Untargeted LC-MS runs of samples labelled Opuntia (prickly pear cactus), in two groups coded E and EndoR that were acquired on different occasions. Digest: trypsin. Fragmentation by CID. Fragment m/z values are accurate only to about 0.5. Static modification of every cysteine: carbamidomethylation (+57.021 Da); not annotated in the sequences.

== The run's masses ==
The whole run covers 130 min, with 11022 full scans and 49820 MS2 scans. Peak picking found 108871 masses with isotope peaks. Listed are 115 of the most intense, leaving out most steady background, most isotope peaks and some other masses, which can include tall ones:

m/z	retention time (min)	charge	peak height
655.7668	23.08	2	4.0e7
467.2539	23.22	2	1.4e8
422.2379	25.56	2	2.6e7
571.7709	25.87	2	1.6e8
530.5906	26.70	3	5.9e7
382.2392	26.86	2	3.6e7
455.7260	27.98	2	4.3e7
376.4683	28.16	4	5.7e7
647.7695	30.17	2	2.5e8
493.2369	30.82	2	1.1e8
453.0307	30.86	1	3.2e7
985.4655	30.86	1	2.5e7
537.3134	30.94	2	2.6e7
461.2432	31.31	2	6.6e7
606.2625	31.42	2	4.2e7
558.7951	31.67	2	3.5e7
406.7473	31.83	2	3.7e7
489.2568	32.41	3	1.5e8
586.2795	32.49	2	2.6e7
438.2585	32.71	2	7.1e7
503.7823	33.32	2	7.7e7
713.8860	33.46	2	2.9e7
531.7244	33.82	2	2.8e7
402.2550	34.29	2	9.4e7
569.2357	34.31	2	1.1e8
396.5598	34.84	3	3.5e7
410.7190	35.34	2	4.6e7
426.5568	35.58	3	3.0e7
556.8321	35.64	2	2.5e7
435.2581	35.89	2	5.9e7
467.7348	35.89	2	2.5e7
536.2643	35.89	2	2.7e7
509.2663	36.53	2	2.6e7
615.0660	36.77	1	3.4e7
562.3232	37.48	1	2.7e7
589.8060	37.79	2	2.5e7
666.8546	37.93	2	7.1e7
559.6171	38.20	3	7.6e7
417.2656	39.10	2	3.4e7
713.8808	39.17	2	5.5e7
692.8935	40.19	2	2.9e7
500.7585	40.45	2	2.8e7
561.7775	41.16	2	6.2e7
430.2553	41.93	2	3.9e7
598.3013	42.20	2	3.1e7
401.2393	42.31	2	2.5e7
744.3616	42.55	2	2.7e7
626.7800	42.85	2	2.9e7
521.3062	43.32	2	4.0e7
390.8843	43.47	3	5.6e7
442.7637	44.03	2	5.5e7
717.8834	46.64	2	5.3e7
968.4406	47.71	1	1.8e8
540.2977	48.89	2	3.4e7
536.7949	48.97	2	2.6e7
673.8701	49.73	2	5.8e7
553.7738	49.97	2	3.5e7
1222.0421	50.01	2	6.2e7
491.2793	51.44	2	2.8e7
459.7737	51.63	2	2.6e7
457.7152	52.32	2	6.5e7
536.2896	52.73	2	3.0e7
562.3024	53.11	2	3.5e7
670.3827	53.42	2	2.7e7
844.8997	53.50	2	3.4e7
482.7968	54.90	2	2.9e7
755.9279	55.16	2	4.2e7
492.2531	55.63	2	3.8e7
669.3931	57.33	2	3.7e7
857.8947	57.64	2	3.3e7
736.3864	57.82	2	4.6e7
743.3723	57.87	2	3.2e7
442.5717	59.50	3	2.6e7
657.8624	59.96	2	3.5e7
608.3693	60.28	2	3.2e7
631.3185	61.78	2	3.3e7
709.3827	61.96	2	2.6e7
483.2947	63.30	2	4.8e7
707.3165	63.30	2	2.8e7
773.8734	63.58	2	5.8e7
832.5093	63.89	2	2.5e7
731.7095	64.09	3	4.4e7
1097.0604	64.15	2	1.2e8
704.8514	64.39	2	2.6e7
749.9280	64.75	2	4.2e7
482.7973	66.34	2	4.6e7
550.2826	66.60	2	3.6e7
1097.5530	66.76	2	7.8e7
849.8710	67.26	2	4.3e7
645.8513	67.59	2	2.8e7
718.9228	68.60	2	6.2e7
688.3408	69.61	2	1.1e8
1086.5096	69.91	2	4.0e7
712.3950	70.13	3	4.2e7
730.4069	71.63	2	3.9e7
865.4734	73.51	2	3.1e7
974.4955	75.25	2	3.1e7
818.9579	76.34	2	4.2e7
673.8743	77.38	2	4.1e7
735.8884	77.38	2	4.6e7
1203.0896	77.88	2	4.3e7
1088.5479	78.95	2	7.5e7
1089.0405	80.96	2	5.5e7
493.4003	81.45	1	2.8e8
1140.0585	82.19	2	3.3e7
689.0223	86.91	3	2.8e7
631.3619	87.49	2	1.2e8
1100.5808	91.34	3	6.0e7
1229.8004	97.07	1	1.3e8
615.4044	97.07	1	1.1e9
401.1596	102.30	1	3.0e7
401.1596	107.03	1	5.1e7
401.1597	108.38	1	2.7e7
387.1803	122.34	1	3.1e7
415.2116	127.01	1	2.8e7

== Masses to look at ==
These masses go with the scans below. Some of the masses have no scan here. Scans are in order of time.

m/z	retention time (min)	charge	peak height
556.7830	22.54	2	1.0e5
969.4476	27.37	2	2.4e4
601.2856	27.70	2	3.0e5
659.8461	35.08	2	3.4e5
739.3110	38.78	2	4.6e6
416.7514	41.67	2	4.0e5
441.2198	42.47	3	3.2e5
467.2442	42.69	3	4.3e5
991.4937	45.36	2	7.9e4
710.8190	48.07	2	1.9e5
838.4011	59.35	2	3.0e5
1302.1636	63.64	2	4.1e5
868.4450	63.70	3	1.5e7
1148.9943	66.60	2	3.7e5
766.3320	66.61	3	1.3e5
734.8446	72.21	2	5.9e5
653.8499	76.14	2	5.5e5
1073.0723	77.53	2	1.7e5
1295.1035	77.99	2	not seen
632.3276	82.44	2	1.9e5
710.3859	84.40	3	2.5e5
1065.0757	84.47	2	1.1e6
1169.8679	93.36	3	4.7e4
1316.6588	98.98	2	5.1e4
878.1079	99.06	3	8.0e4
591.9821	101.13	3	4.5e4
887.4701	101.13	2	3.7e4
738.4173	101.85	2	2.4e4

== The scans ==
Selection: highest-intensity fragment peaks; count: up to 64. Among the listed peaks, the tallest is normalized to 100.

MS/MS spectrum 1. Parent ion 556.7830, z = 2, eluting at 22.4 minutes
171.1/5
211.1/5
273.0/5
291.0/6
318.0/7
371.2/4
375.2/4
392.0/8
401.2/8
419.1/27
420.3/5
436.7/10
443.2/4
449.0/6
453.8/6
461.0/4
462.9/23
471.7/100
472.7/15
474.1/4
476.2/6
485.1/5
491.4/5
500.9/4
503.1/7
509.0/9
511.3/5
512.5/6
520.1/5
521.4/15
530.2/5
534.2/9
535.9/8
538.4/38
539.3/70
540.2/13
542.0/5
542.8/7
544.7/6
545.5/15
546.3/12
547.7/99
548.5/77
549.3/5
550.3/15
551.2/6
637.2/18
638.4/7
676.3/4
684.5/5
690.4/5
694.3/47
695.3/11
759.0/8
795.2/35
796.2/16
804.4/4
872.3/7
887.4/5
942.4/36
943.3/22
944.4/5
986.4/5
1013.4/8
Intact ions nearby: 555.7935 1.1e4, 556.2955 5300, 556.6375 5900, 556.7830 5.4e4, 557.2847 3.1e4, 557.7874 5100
Peptide call: VAFTGSSATGSK
Confidence: 99%
Fragment matches: y3+ 291.0, y4+ 392.0, y6+ 550.3, y7+ 637.2, y8+ 694.3, y9+ 795.2, y10+ 942.4, y10++ 471.7, y11+ 1013.4, b2+ 171.1, b3+ 318.0, b4+ 419.1, b5+ 476.2, y3-H2O+ 273.0, y4-NH3+ 375.2, y8-H2O+ 676.3, b4-H2O+ 401.2, b9-H2O+ 804.4, y5+ or y10-H2O++ 462.9, prec-H2O++ 547.7, b4+ isotope 420.3, y6+ isotope 551.2, y7+ isotope 638.4, y8+ isotope 695.3, y9+ isotope 796.2, y10+ isotope 943.3

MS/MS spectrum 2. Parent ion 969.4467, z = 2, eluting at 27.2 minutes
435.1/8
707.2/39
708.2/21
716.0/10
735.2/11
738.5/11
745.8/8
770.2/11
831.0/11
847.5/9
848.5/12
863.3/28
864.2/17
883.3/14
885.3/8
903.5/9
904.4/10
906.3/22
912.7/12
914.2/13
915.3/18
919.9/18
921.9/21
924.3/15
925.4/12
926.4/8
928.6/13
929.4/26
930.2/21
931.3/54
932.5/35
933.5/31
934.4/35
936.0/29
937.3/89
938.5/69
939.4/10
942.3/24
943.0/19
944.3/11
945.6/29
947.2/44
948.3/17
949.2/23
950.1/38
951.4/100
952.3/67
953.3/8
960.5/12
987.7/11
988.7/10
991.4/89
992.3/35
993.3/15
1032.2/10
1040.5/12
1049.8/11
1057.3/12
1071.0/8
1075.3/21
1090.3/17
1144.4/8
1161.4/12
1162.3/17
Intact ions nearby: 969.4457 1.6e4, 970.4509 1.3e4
Peptide call: M[Oxidation]VGENTEAVGAGVGGGTSSNK
Confidence: 90%
Fragment matches: y4+ 435.1, y8+ 707.2, y10+ 863.3, y11+ 934.4, y12+ 991.4, y13+ 1090.3, y14+ 1161.4, b9+ 947.2, b11+ 1075.3, y14-NH3+ 1144.4, b9-H2O+ 929.4, prec-H2O++ 960.5, y8+ isotope 708.2, y10+ isotope 864.2, b9+ isotope 948.3, y12+ isotope 992.3

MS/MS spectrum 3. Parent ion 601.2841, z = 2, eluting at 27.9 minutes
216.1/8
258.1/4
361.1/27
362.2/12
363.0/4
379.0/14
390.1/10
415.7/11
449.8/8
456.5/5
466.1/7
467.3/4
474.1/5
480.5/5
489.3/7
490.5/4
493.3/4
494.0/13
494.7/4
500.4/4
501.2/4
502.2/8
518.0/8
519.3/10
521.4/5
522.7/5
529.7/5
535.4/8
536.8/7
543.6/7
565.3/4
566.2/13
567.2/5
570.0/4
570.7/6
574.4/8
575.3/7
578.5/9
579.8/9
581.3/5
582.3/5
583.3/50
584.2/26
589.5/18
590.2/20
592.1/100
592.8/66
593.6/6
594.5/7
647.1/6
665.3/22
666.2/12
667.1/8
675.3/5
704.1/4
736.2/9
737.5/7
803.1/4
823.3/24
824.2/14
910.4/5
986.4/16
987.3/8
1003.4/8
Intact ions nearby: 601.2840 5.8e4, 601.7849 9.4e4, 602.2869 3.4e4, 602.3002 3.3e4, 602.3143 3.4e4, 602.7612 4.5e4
Peptide call: NTYSAFQNTR
Confidence: 99%
Fragment matches: y3+ 390.1, y5+ 665.3, y6+ 736.2, y7+ 823.3, y8+ 986.4, b2+ 216.1, b3+ 379.0, b4+ 466.1, y2-H2O+ 258.1, y4-NH3+ 501.2, b3-H2O+ 361.1, prec-H2O++ 592.1, y7+ isotope 824.2, y8+ isotope 987.3

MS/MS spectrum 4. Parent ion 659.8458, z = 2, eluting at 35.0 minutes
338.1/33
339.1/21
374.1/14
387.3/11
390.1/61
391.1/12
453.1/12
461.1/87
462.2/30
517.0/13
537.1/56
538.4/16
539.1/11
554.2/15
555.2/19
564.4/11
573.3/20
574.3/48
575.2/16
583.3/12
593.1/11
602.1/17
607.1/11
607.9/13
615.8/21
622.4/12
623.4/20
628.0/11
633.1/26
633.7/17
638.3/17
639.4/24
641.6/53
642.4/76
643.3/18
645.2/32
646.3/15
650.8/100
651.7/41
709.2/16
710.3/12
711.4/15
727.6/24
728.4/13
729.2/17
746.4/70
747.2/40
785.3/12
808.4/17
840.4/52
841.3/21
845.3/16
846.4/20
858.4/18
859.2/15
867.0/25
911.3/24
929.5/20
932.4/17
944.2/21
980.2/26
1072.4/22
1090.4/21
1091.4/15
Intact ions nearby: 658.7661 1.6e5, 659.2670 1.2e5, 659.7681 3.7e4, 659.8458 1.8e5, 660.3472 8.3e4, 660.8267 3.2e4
Peptide call: EVASSVTAIANEK
Confidence: 99%
Fragment matches: y3+ 390.1, y4+ 461.1, y5+ 574.3, y6+ 645.2, y7+ 746.4, y8+ 845.3, y9+ 932.4, y11+ 1090.4, b6+ 573.3, b9+ 858.4, b10+ 929.5, b6-H2O+ 555.2, b9-H2O+ 840.4, b10-H2O+ 911.3, prec-H2O++ 650.8, y3+ isotope 391.1, y4+ isotope 462.2, y5+ isotope 575.2, y6+ isotope 646.3, y7+ isotope 747.2, b9-H2O+ isotope 841.3, y11+ isotope 1091.4

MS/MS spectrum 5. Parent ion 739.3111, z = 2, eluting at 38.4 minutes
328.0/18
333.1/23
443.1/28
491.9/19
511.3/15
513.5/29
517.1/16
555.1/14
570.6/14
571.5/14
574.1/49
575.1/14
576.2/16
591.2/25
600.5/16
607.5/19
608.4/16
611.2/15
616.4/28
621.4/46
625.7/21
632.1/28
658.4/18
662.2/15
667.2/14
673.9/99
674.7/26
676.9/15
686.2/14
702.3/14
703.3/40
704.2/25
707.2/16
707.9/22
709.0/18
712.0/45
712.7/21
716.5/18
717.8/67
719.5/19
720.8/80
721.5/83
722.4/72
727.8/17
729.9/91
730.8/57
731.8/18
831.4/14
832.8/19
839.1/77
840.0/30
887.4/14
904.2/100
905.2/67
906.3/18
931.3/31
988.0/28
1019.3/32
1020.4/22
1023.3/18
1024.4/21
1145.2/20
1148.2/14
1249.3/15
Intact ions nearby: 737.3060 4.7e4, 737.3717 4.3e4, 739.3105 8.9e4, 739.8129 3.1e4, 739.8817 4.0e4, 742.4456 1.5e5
Peptide call: MPTEDPTDEEWK
Confidence: 99%
Fragment matches: y2+ 333.1, y4+ 591.2, y7+ 904.2, y8+ 1019.3, y9+ 1148.2, y10+ 1249.3, y11++ 673.9, b5+ 574.1, b10+ 1145.2, prec-H2O++ 729.9, b5+ isotope 575.1, y7+ isotope 905.2, y8+ isotope 1020.4

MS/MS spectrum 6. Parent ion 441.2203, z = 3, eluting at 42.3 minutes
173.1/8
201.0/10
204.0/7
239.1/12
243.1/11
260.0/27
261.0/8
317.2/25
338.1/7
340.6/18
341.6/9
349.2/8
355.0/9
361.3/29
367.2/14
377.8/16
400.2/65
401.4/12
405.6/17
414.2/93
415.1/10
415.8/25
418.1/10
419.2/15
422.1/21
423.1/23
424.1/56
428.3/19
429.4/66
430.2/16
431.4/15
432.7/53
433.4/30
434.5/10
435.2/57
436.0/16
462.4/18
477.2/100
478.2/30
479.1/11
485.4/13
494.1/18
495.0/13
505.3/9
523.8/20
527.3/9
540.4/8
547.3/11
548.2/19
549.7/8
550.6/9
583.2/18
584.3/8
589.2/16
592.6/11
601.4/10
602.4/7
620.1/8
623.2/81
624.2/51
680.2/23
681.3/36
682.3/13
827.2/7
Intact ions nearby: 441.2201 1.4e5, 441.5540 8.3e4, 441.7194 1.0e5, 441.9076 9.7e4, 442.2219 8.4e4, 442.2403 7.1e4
Peptide call: EIKDDPFCLGK
Confidence: 85%
Fragment matches: y2+ 204.0, y3+ 317.2, y4+ 477.2, y6++ 361.3, y9++ 540.4, b2+ 243.1, b5+ 601.4, b7++ 423.1, b7-H2O+ 827.2, b7-H2O++ 414.2, prec-H2O+++ 435.2, y4+ isotope 478.2

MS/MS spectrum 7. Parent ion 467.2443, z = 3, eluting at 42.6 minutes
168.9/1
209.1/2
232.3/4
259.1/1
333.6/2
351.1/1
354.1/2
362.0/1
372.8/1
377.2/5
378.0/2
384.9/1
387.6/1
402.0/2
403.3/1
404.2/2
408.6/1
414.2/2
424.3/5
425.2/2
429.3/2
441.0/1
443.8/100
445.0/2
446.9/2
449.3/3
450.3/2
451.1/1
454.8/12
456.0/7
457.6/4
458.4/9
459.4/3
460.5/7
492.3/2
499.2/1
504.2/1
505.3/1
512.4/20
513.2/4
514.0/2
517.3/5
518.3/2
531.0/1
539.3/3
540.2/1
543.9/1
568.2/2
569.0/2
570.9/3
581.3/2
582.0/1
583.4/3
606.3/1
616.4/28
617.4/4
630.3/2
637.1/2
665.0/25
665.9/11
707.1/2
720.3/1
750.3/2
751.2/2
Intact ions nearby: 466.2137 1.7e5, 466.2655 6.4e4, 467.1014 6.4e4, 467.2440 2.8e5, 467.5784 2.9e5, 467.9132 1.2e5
Peptide call: APAHPPYFQMIK
Confidence: 99%
Fragment matches: y8++ 512.4, y10++ 616.4, y11++ 665.0, y11+++ 443.8, b6+ 570.9, y7-NH3++ or y7-H2O++ 454.8

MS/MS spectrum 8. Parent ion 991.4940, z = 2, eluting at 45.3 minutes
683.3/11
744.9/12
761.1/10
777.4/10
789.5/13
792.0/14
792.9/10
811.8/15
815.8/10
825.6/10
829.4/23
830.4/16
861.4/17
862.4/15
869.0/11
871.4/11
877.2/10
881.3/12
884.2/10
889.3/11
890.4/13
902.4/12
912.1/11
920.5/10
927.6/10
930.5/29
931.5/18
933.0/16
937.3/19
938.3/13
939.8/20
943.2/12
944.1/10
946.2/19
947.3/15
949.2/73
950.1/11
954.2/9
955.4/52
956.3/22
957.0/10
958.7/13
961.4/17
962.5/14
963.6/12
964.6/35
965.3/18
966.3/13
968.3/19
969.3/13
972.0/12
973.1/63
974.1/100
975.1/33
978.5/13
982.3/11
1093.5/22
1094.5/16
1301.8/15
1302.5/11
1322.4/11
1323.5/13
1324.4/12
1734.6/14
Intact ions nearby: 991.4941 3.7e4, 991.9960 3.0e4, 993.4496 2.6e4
Peptide call: MEVATDEIYTPIKQDTK
Confidence: 60%
Runners-up: MEVATDELYTPIKQDTK [30%]
The sequence fits with Ile and with Leu.
Fragment matches (best match): y7+ 829.4, y8+ 930.5, y9+ 1093.5, y14++ 811.8, b8+ 889.3, b15+ 1734.6, b8-H2O+ 871.4, y15++ or a8+ 861.4, prec-H2O++ 982.3, y8+ isotope 931.5, y9+ isotope 1094.5

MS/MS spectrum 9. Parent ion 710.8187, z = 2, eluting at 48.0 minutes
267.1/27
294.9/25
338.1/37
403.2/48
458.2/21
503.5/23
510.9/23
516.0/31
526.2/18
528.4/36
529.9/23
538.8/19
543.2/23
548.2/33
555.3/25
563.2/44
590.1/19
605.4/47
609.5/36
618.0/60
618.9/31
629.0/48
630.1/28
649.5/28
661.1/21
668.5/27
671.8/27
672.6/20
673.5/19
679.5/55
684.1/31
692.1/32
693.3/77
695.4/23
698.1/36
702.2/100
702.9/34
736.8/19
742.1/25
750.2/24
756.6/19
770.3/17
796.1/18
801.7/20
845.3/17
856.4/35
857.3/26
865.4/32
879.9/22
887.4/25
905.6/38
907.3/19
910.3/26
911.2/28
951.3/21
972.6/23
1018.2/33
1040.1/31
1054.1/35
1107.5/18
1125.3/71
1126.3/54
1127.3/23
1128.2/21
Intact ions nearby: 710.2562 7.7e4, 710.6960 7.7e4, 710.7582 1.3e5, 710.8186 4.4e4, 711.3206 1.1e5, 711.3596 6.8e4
Peptide call: YAFECAYLNNR
Confidence: 99%
Fragment matches: y3+ 403.2, y4+ 516.0, y5+ 679.5, y6+ 750.2, y7+ 910.3, b6+ 742.1, b7-H2O+ 887.4, prec-H2O++ 702.2

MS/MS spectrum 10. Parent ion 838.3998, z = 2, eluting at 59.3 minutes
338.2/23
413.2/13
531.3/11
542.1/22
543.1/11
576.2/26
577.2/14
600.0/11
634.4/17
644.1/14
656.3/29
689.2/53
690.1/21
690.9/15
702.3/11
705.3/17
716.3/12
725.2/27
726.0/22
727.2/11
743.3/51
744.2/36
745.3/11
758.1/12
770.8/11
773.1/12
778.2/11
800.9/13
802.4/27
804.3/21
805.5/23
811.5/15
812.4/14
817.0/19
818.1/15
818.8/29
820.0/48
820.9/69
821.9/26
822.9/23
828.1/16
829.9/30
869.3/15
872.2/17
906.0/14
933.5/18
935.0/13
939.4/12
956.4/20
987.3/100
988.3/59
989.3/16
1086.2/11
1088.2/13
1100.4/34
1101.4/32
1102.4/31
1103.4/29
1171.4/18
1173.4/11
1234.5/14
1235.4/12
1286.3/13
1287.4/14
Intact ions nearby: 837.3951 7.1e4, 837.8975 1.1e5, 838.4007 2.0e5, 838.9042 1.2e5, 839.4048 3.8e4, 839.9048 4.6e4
Peptide call: ILYDAIDESNGFYR
Confidence: 99%
Fragment matches: y2+ 338.2, y4+ 542.1, y5+ 656.3, y6+ 743.3, y7+ 872.2, y8+ 987.3, y9+ 1100.4, y10+ 1171.4, b5+ 576.2, b6+ 689.2, b7+ 804.3, b8+ 933.5, b11-H2O+ 1173.4, y6-H2O+ or y12++ 725.2, y4+ isotope 543.1, b6+ isotope 690.1, y8+ isotope 988.3

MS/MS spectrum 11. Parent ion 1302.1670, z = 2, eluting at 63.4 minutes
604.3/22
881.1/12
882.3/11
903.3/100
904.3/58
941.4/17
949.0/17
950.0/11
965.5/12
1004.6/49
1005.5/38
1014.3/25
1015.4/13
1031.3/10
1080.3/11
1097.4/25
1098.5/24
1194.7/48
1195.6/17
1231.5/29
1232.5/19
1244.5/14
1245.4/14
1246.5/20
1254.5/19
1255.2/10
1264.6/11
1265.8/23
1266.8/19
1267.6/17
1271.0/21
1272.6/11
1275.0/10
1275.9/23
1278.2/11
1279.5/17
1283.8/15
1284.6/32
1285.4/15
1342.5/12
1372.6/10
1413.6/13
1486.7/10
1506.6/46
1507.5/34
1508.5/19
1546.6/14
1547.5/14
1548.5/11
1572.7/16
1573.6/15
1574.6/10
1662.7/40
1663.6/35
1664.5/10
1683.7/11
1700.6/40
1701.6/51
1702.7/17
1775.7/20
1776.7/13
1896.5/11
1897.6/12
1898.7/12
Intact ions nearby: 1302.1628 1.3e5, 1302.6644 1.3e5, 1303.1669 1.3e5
Peptide call: SKPETGEVIGVFQSLQPSDTDLGAK
Confidence: 90%
Fragment matches: y6+ 604.3, y9+ 903.3, y10+ 1031.3, y12+ 1231.5, y14+ 1506.6, y16+ 1662.7, y17+ 1775.7, y23++ 1194.7, b9+ 941.4, b11+ 1097.4, b12+ 1244.5, b13+ 1372.6, b15+ 1572.7, b16+ 1700.6, y10-NH3+ 1014.3, y13-NH3+ 1342.5, b11-NH3+ 1080.3, b16-NH3+ 1683.7, y9+ isotope 904.3, y10-NH3+ isotope 1015.4, y12+ isotope 1232.5, y14+ isotope 1507.5, b15+ isotope 1573.6, y16+ isotope 1663.6, b16+ isotope 1701.6, y17+ isotope 1776.7

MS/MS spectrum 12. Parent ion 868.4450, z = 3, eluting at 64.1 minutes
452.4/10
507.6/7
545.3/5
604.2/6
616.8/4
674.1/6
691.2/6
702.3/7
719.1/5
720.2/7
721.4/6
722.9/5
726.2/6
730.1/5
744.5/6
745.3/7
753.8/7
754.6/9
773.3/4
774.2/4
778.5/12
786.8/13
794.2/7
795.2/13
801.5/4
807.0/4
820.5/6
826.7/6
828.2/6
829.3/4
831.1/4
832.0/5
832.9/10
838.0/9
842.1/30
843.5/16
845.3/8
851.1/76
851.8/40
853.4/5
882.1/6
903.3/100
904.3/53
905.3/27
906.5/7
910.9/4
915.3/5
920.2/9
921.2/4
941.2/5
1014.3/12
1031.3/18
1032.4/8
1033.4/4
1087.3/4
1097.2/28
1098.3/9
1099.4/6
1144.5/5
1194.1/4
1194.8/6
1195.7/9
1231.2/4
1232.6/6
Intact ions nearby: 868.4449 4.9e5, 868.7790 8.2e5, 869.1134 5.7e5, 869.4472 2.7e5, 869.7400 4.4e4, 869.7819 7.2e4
The same neutral mass as scan 11, in a different charge state. Shared peaks include scan 11's b9+, y6+, y9+ and y10+.
Peptide call: SKPETGEVIGVFQSLQPSDTDLGAK
Confidence: 90%
Fragment matches: y6+ 604.2, y9+ 903.3, y9++ 452.4, y10+ 1031.3, y11+ 1144.5, y14++ 753.8, y16++ 832.0, b8+ 828.2, b9+ 941.2, b15++ 786.8, b16++ 851.1, y10-NH3+ 1014.3, b8+ isotope 829.3, y9+ isotope 904.3, y10+ isotope 1032.4

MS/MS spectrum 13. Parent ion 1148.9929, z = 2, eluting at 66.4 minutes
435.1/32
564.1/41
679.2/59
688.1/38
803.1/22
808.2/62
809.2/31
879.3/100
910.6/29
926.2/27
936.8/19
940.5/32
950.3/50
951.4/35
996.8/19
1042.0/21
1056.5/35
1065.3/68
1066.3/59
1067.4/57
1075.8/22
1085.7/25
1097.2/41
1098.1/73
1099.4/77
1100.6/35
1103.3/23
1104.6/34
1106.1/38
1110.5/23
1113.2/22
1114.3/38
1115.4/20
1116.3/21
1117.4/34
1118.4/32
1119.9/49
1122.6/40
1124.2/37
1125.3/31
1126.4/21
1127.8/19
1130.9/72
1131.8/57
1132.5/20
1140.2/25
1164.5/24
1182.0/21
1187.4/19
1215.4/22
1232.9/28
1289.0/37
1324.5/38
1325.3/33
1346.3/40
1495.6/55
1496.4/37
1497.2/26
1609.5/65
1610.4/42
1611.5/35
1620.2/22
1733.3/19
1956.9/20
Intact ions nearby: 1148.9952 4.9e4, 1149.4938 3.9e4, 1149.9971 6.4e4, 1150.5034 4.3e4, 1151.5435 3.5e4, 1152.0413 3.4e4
Peptide call: GEICDINGNCVDAAEDELFR
Confidence: 99%
Fragment matches: y3+ 435.1, y4+ 564.1, y5+ 679.2, y6+ 808.2, y7+ 879.3, y8+ 950.3, y9+ 1065.3, y10+ 1164.5, y11+ 1324.5, y13+ 1495.6, y14+ 1609.5, b6+ 688.1, b16+ 1733.3, b10-NH3+ 1116.3, b11-NH3+ 1215.4, y6+ isotope 809.2, y8+ isotope 951.4, y9+ isotope 1066.3, y11+ isotope 1325.3, y14+ isotope 1610.4

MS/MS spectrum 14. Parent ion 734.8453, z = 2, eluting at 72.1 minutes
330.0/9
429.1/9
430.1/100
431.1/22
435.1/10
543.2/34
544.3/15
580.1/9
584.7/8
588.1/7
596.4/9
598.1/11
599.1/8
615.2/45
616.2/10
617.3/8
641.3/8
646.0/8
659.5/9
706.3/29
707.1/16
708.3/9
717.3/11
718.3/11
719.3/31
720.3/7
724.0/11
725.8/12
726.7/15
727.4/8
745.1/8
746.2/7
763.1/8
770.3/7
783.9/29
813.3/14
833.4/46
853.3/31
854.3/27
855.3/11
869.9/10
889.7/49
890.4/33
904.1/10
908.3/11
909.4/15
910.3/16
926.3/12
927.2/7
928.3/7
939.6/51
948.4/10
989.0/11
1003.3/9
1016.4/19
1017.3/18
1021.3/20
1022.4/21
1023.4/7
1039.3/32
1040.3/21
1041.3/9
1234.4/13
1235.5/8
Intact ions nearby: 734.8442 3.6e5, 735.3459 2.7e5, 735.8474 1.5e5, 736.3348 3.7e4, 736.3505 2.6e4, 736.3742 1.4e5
Peptide call: SFSMYFYLPDAK
Confidence: 99%
Fragment matches: y4+ 430.1, y5+ 543.2, y6+ 706.3, y7+ 853.3, y8+ 1016.4, y10+ 1234.4, b6+ 763.1, b7+ 926.3, b8+ 1039.3, b4-H2O+ 435.1, b5-H2O+ 598.1, b6-H2O+ 745.1, b7-H2O+ 908.3, b8-H2O+ 1021.3, a5+ 588.1, prec-H2O++ 725.8, y4+ isotope 431.1, y5+ isotope 544.3, y6+ isotope 707.1, b7+ isotope 927.2, b8+ isotope 1040.3, y10+ isotope 1235.5

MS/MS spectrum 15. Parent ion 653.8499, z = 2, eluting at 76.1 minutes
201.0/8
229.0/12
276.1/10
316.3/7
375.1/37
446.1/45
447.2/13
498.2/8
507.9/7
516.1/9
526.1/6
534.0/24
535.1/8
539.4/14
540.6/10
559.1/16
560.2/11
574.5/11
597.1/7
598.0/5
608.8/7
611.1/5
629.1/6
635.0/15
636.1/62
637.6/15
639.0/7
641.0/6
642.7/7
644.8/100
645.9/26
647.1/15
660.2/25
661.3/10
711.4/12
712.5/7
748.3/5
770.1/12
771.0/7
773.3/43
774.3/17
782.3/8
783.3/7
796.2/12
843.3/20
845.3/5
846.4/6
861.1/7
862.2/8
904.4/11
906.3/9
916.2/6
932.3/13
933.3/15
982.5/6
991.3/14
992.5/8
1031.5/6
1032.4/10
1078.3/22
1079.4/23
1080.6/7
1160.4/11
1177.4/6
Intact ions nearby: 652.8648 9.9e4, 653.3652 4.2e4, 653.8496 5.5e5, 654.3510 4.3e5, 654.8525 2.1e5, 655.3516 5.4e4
Peptide call: DLSSMLTLAVEK
Confidence: 99%
Fragment matches: y2+ 276.1, y3+ 375.1, y4+ 446.1, y5+ 559.1, y6+ 660.2, y7+ 773.3, y8+ 904.4, y9+ 991.3, y10+ 1078.3, b2+ 229.0, b5+ 534.0, b7+ 748.3, b9+ 932.3, b10+ 1031.5, b11+ 1160.4, b5-H2O+ 516.1, b6-H2O+ 629.1, b8-H2O+ 843.3, a2+ 201.0, prec-H2O++ 644.8, y4+ isotope 447.2, b5+ isotope 535.1, y6+ isotope 661.3, y7+ isotope 774.3, y9+ isotope 992.5

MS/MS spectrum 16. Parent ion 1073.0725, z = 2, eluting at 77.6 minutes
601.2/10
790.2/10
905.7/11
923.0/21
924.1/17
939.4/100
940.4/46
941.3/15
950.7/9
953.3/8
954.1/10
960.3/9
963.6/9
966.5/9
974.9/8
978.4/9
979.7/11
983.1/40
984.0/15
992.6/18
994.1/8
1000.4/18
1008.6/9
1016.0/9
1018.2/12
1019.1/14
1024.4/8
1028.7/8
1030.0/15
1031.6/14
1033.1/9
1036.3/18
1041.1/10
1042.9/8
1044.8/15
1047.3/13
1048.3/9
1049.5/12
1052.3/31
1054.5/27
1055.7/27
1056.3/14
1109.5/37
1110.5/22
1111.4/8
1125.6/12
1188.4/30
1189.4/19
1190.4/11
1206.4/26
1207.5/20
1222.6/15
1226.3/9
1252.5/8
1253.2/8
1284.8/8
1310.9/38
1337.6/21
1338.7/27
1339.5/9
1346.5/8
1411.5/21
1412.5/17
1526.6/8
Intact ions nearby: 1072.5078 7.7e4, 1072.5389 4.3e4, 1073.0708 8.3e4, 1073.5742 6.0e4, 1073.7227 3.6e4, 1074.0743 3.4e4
Peptide call: GTFGAQM[Oxidation]VDLGLPQIVQNLK
Confidence: 90%
Fragment matches: y5+ 601.2, y8+ 939.4, y9+ 1052.3, y10+ 1109.5, y11+ 1222.6, y12+ 1337.6, y18++ 994.1, b10+ 1036.3, b12+ 1206.4, b8-H2O+ 790.2, b12-H2O+ 1188.4, b15-H2O+ 1526.6, y8+ isotope 940.4, y10+ isotope 1110.5, b12+ isotope 1207.5

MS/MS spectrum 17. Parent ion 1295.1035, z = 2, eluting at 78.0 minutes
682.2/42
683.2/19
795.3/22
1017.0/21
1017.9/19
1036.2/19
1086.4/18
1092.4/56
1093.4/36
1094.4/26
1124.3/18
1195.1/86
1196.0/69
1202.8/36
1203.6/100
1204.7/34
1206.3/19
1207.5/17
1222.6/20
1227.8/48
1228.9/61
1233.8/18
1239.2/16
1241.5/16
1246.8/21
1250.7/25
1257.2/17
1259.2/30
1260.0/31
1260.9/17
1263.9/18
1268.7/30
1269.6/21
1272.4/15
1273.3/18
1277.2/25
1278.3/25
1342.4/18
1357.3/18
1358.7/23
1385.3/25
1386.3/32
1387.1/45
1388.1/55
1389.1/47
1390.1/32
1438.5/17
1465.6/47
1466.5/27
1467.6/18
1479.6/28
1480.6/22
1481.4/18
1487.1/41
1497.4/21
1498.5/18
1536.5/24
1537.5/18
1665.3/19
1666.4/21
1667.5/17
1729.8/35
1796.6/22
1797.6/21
Peptide call: LSPFANYMEAGDSNPEALGLYMAK
Confidence: 90%
Fragment matches: y6+ 682.2, y7+ 795.3, y10+ 1092.4, y11+ 1206.3, y14+ 1465.6, y15+ 1536.5, y17+ 1796.6, y22++ 1195.1, b10+ 1124.3, b14+ 1497.4, b9-NH3+ 1036.2, b14-H2O+ 1479.6, y6+ isotope 683.2, y10+ isotope 1093.4, y14+ isotope 1466.5, b14+ isotope 1498.5, y15+ isotope 1537.5, y17+ isotope 1797.6

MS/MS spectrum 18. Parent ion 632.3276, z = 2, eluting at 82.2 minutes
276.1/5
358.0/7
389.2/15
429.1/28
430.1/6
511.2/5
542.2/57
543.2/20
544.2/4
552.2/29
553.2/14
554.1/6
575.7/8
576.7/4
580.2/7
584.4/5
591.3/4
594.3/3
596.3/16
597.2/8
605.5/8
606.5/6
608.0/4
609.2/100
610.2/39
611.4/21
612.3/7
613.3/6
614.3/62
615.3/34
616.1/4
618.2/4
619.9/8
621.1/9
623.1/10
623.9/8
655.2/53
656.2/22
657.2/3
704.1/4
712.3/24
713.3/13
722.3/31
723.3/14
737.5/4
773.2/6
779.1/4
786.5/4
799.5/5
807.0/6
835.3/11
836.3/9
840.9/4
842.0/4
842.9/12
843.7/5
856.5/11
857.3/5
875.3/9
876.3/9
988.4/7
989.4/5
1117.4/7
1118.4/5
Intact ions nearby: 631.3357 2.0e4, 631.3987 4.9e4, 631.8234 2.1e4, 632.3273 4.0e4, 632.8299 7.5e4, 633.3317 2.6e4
Peptide call: [Acetyl]-AEDAILGYLEK
Confidence: 99%
Fragment matches: y2+ 276.1, y3+ 389.2, y4+ 552.2, y5+ 609.2, y6+ 722.3, y7+ 835.3, y9++ 511.2, y10++ 575.7, b3+ 358.0, b4+ 429.1, b5+ 542.2, b6+ 655.2, b7+ 712.3, b8+ 875.3, b9+ 988.4, b10+ 1117.4, y5-H2O+ 591.3, prec-H2O++ 623.1, b4+ isotope 430.1, b5+ isotope 543.2, y4+ isotope 553.2, y5+ isotope 610.2, b6+ isotope 656.2, b7+ isotope 713.3, y6+ isotope 723.3, b9+ isotope 989.4, b10+ isotope 1118.4

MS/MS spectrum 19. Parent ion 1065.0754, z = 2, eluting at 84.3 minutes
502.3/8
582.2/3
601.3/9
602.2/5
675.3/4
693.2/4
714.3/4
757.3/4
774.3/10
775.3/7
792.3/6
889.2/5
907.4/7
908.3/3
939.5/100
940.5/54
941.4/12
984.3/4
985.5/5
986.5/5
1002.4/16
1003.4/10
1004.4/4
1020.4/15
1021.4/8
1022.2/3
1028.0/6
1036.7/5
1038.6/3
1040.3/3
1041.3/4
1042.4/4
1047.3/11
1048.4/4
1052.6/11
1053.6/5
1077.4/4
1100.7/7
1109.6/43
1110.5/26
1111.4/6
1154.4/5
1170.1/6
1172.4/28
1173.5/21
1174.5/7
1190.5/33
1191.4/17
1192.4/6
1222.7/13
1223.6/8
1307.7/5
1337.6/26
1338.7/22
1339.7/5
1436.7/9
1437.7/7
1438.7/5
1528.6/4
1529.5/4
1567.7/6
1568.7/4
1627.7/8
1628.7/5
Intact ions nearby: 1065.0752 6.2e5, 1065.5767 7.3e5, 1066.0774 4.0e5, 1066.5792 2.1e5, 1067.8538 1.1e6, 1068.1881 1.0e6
Against scan 16, the neutral mass is about 15.99 Da lighter. Shared peaks include that scan's y5+, y8+, y9+, y10+, y11+ and y12+. Shifted by that mass: that scan's b10+ to 1020.4, b12+ to 1190.5.
Peptide call: GTFGAQMVDLGLPQIVQNLK
Confidence: 99%
Fragment matches: y4+ 502.3, y5+ 601.3, y6+ 714.3, y8+ 939.5, y9+ 1052.6, y10+ 1109.6, y11+ 1222.7, y12+ 1337.6, y13+ 1436.7, y14+ 1567.7, b7+ 693.2, b8+ 792.3, b9+ 907.4, b10+ 1020.4, b11+ 1077.4, b12+ 1190.5, b15+ 1528.6, b16+ 1627.7, b7-H2O+ 675.3, b8-H2O+ 774.3, b9-H2O+ 889.2, b10-H2O+ 1002.4, b12-H2O+ 1172.4, y5+ isotope 602.2, b9+ isotope 908.3, y8+ isotope 940.5, b10+ isotope 1021.4, y9+ isotope 1053.6, y10+ isotope 1110.5, b12+ isotope 1191.4, y11+ isotope 1223.6, y12+ isotope 1338.7, y13+ isotope 1437.7, b15+ isotope 1529.5, y14+ isotope 1568.7, b16+ isotope 1628.7

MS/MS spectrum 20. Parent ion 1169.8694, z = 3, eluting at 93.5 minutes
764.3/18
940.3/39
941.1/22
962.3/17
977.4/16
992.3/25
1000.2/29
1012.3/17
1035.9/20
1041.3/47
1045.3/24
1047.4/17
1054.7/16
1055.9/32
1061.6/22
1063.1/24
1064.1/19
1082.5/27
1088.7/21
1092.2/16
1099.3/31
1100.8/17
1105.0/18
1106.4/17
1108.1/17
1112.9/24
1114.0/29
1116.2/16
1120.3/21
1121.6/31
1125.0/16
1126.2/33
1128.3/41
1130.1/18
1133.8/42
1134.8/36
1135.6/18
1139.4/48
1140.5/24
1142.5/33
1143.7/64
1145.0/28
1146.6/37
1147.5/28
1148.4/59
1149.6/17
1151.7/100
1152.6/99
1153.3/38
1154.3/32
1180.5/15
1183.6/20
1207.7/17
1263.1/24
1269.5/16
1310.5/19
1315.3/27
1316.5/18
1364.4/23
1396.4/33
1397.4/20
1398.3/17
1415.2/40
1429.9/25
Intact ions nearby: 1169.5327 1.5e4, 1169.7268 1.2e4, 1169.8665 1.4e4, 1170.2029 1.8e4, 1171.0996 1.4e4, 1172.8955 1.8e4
Peptide call: ASGYGIESGYLNSVEEDLLIMCQVESEDAAEK picked at isotope +1
Confidence: 50%
Fragment matches: y9+ 977.4, y12+ 1396.4, y20++ 1148.4, y25++ 1415.2, b20++ 1055.9, b21++ 1121.6, b24++ 1315.3, y12+ isotope 1397.4

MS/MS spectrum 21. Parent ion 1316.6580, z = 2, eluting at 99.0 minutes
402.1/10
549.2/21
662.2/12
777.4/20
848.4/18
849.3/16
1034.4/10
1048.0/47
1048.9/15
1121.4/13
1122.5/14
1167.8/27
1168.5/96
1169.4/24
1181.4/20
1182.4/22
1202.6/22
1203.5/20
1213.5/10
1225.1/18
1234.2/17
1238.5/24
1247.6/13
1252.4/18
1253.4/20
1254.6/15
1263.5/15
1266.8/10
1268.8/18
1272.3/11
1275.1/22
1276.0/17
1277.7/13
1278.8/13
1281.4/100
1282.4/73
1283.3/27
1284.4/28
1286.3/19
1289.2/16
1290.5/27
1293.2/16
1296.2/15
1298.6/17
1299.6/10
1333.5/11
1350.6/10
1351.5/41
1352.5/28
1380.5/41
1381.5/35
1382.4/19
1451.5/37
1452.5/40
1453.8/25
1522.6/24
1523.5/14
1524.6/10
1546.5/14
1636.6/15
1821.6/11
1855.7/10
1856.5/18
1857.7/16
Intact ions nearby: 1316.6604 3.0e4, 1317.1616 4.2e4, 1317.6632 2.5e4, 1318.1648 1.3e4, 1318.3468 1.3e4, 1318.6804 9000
Peptide call: ALLPESAEGELAAVCSWADLFQVR
Confidence: 99%
Fragment matches: y3+ 402.1, y4+ 549.2, y5+ 662.2, y6+ 777.4, y7+ 848.4, y8+ 1034.4, y9+ 1121.4, y10+ 1281.4, y11+ 1380.5, y12+ 1451.5, y13+ 1522.6, y16+ 1821.6, y21++ 1168.5, b12+ 1181.4, b13+ 1252.4, b14+ 1351.5, b18+ 1855.7, b14-H2O+ 1333.5, y10+ isotope 1282.4, b14+ isotope 1352.5, y11+ isotope 1381.5, y12+ isotope 1452.5, y13+ isotope 1523.5

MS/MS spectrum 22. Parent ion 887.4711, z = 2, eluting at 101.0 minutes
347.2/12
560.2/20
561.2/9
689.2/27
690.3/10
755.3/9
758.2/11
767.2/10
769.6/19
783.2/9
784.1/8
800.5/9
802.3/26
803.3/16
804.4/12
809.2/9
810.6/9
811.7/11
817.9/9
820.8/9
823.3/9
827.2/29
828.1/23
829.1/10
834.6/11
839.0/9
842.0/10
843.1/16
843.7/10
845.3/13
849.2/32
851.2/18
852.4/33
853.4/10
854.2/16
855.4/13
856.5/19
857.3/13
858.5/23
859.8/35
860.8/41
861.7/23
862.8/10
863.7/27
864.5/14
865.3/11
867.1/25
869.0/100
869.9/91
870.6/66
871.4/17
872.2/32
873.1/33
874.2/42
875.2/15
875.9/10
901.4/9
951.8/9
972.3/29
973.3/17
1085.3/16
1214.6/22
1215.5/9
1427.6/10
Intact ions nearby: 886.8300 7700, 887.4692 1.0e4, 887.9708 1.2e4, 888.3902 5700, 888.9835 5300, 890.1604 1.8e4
Peptide call: DVDMVIEAVIENVSLK
Confidence: 90%
Fragment matches: y3+ 347.2, y6+ 689.2, y8+ 901.4, b8+ 873.1, b10+ 1085.3, b13+ 1427.6, y5+ or b5+ 560.2, y7+ or b7+ 802.3, b9+ or y9+ 972.3, y11+ or b11+ 1214.6, y6+ isotope 690.3

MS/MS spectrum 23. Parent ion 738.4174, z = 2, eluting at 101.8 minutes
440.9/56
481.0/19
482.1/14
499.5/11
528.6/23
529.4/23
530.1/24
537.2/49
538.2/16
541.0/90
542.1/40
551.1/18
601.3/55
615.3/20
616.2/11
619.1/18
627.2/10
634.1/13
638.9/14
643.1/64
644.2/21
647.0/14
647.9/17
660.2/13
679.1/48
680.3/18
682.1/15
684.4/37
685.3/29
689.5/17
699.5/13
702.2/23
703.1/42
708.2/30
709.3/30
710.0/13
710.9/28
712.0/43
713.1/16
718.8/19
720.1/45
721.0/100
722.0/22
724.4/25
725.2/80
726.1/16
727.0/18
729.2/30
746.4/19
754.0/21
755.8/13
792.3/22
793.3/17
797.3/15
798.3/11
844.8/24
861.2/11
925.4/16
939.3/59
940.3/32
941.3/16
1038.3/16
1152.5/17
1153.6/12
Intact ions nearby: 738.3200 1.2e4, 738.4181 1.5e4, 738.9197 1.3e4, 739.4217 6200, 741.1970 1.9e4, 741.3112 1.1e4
Peptide call: no peptide assigned

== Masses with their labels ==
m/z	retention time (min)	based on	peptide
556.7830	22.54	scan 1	VAFTGSSATGSK
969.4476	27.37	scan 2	M[Oxidation]VGENTEAVGAGVGGGTSSNK
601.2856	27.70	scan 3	NTYSAFQNTR
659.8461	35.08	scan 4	EVASSVTAIANEK
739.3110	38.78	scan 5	MPTEDPTDEEWK
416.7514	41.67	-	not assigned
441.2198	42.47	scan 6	EIKDDPFCLGK
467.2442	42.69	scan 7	APAHPPYFQMIK
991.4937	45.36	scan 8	MEVATDEIYTPIKQDTK (I or L uncertain)
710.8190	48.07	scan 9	YAFECAYLNNR
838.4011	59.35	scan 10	ILYDAIDESNGFYR
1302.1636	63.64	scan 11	SKPETGEVIGVFQSLQPSDTDLGAK
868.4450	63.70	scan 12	SKPETGEVIGVFQSLQPSDTDLGAK
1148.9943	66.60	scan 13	GEICDINGNCVDAAEDELFR
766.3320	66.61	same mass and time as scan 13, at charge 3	GEICDINGNCVDAAEDELFR
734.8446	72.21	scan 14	SFSMYFYLPDAK
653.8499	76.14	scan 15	DLSSMLTLAVEK
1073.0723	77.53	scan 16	GTFGAQM[Oxidation]VDLGLPQIVQNLK
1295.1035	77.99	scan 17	LSPFANYMEAGDSNPEALGLYMAK
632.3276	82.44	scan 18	[Acetyl]-AEDAILGYLEK
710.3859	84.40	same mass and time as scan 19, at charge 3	GTFGAQMVDLGLPQIVQNLK
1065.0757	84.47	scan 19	GTFGAQMVDLGLPQIVQNLK
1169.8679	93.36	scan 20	ASGYGIESGYLNSVEEDLLIMCQVESEDAAEK picked at isotope +1 (uncertain)
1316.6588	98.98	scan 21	ALLPESAEGELAAVCSWADLFQVR
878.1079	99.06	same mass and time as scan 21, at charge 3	ALLPESAEGELAAVCSWADLFQVR
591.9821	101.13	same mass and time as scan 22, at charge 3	DVDMVIEAVIENVSLK
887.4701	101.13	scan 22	DVDMVIEAVIENVSLK
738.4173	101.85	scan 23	not assigned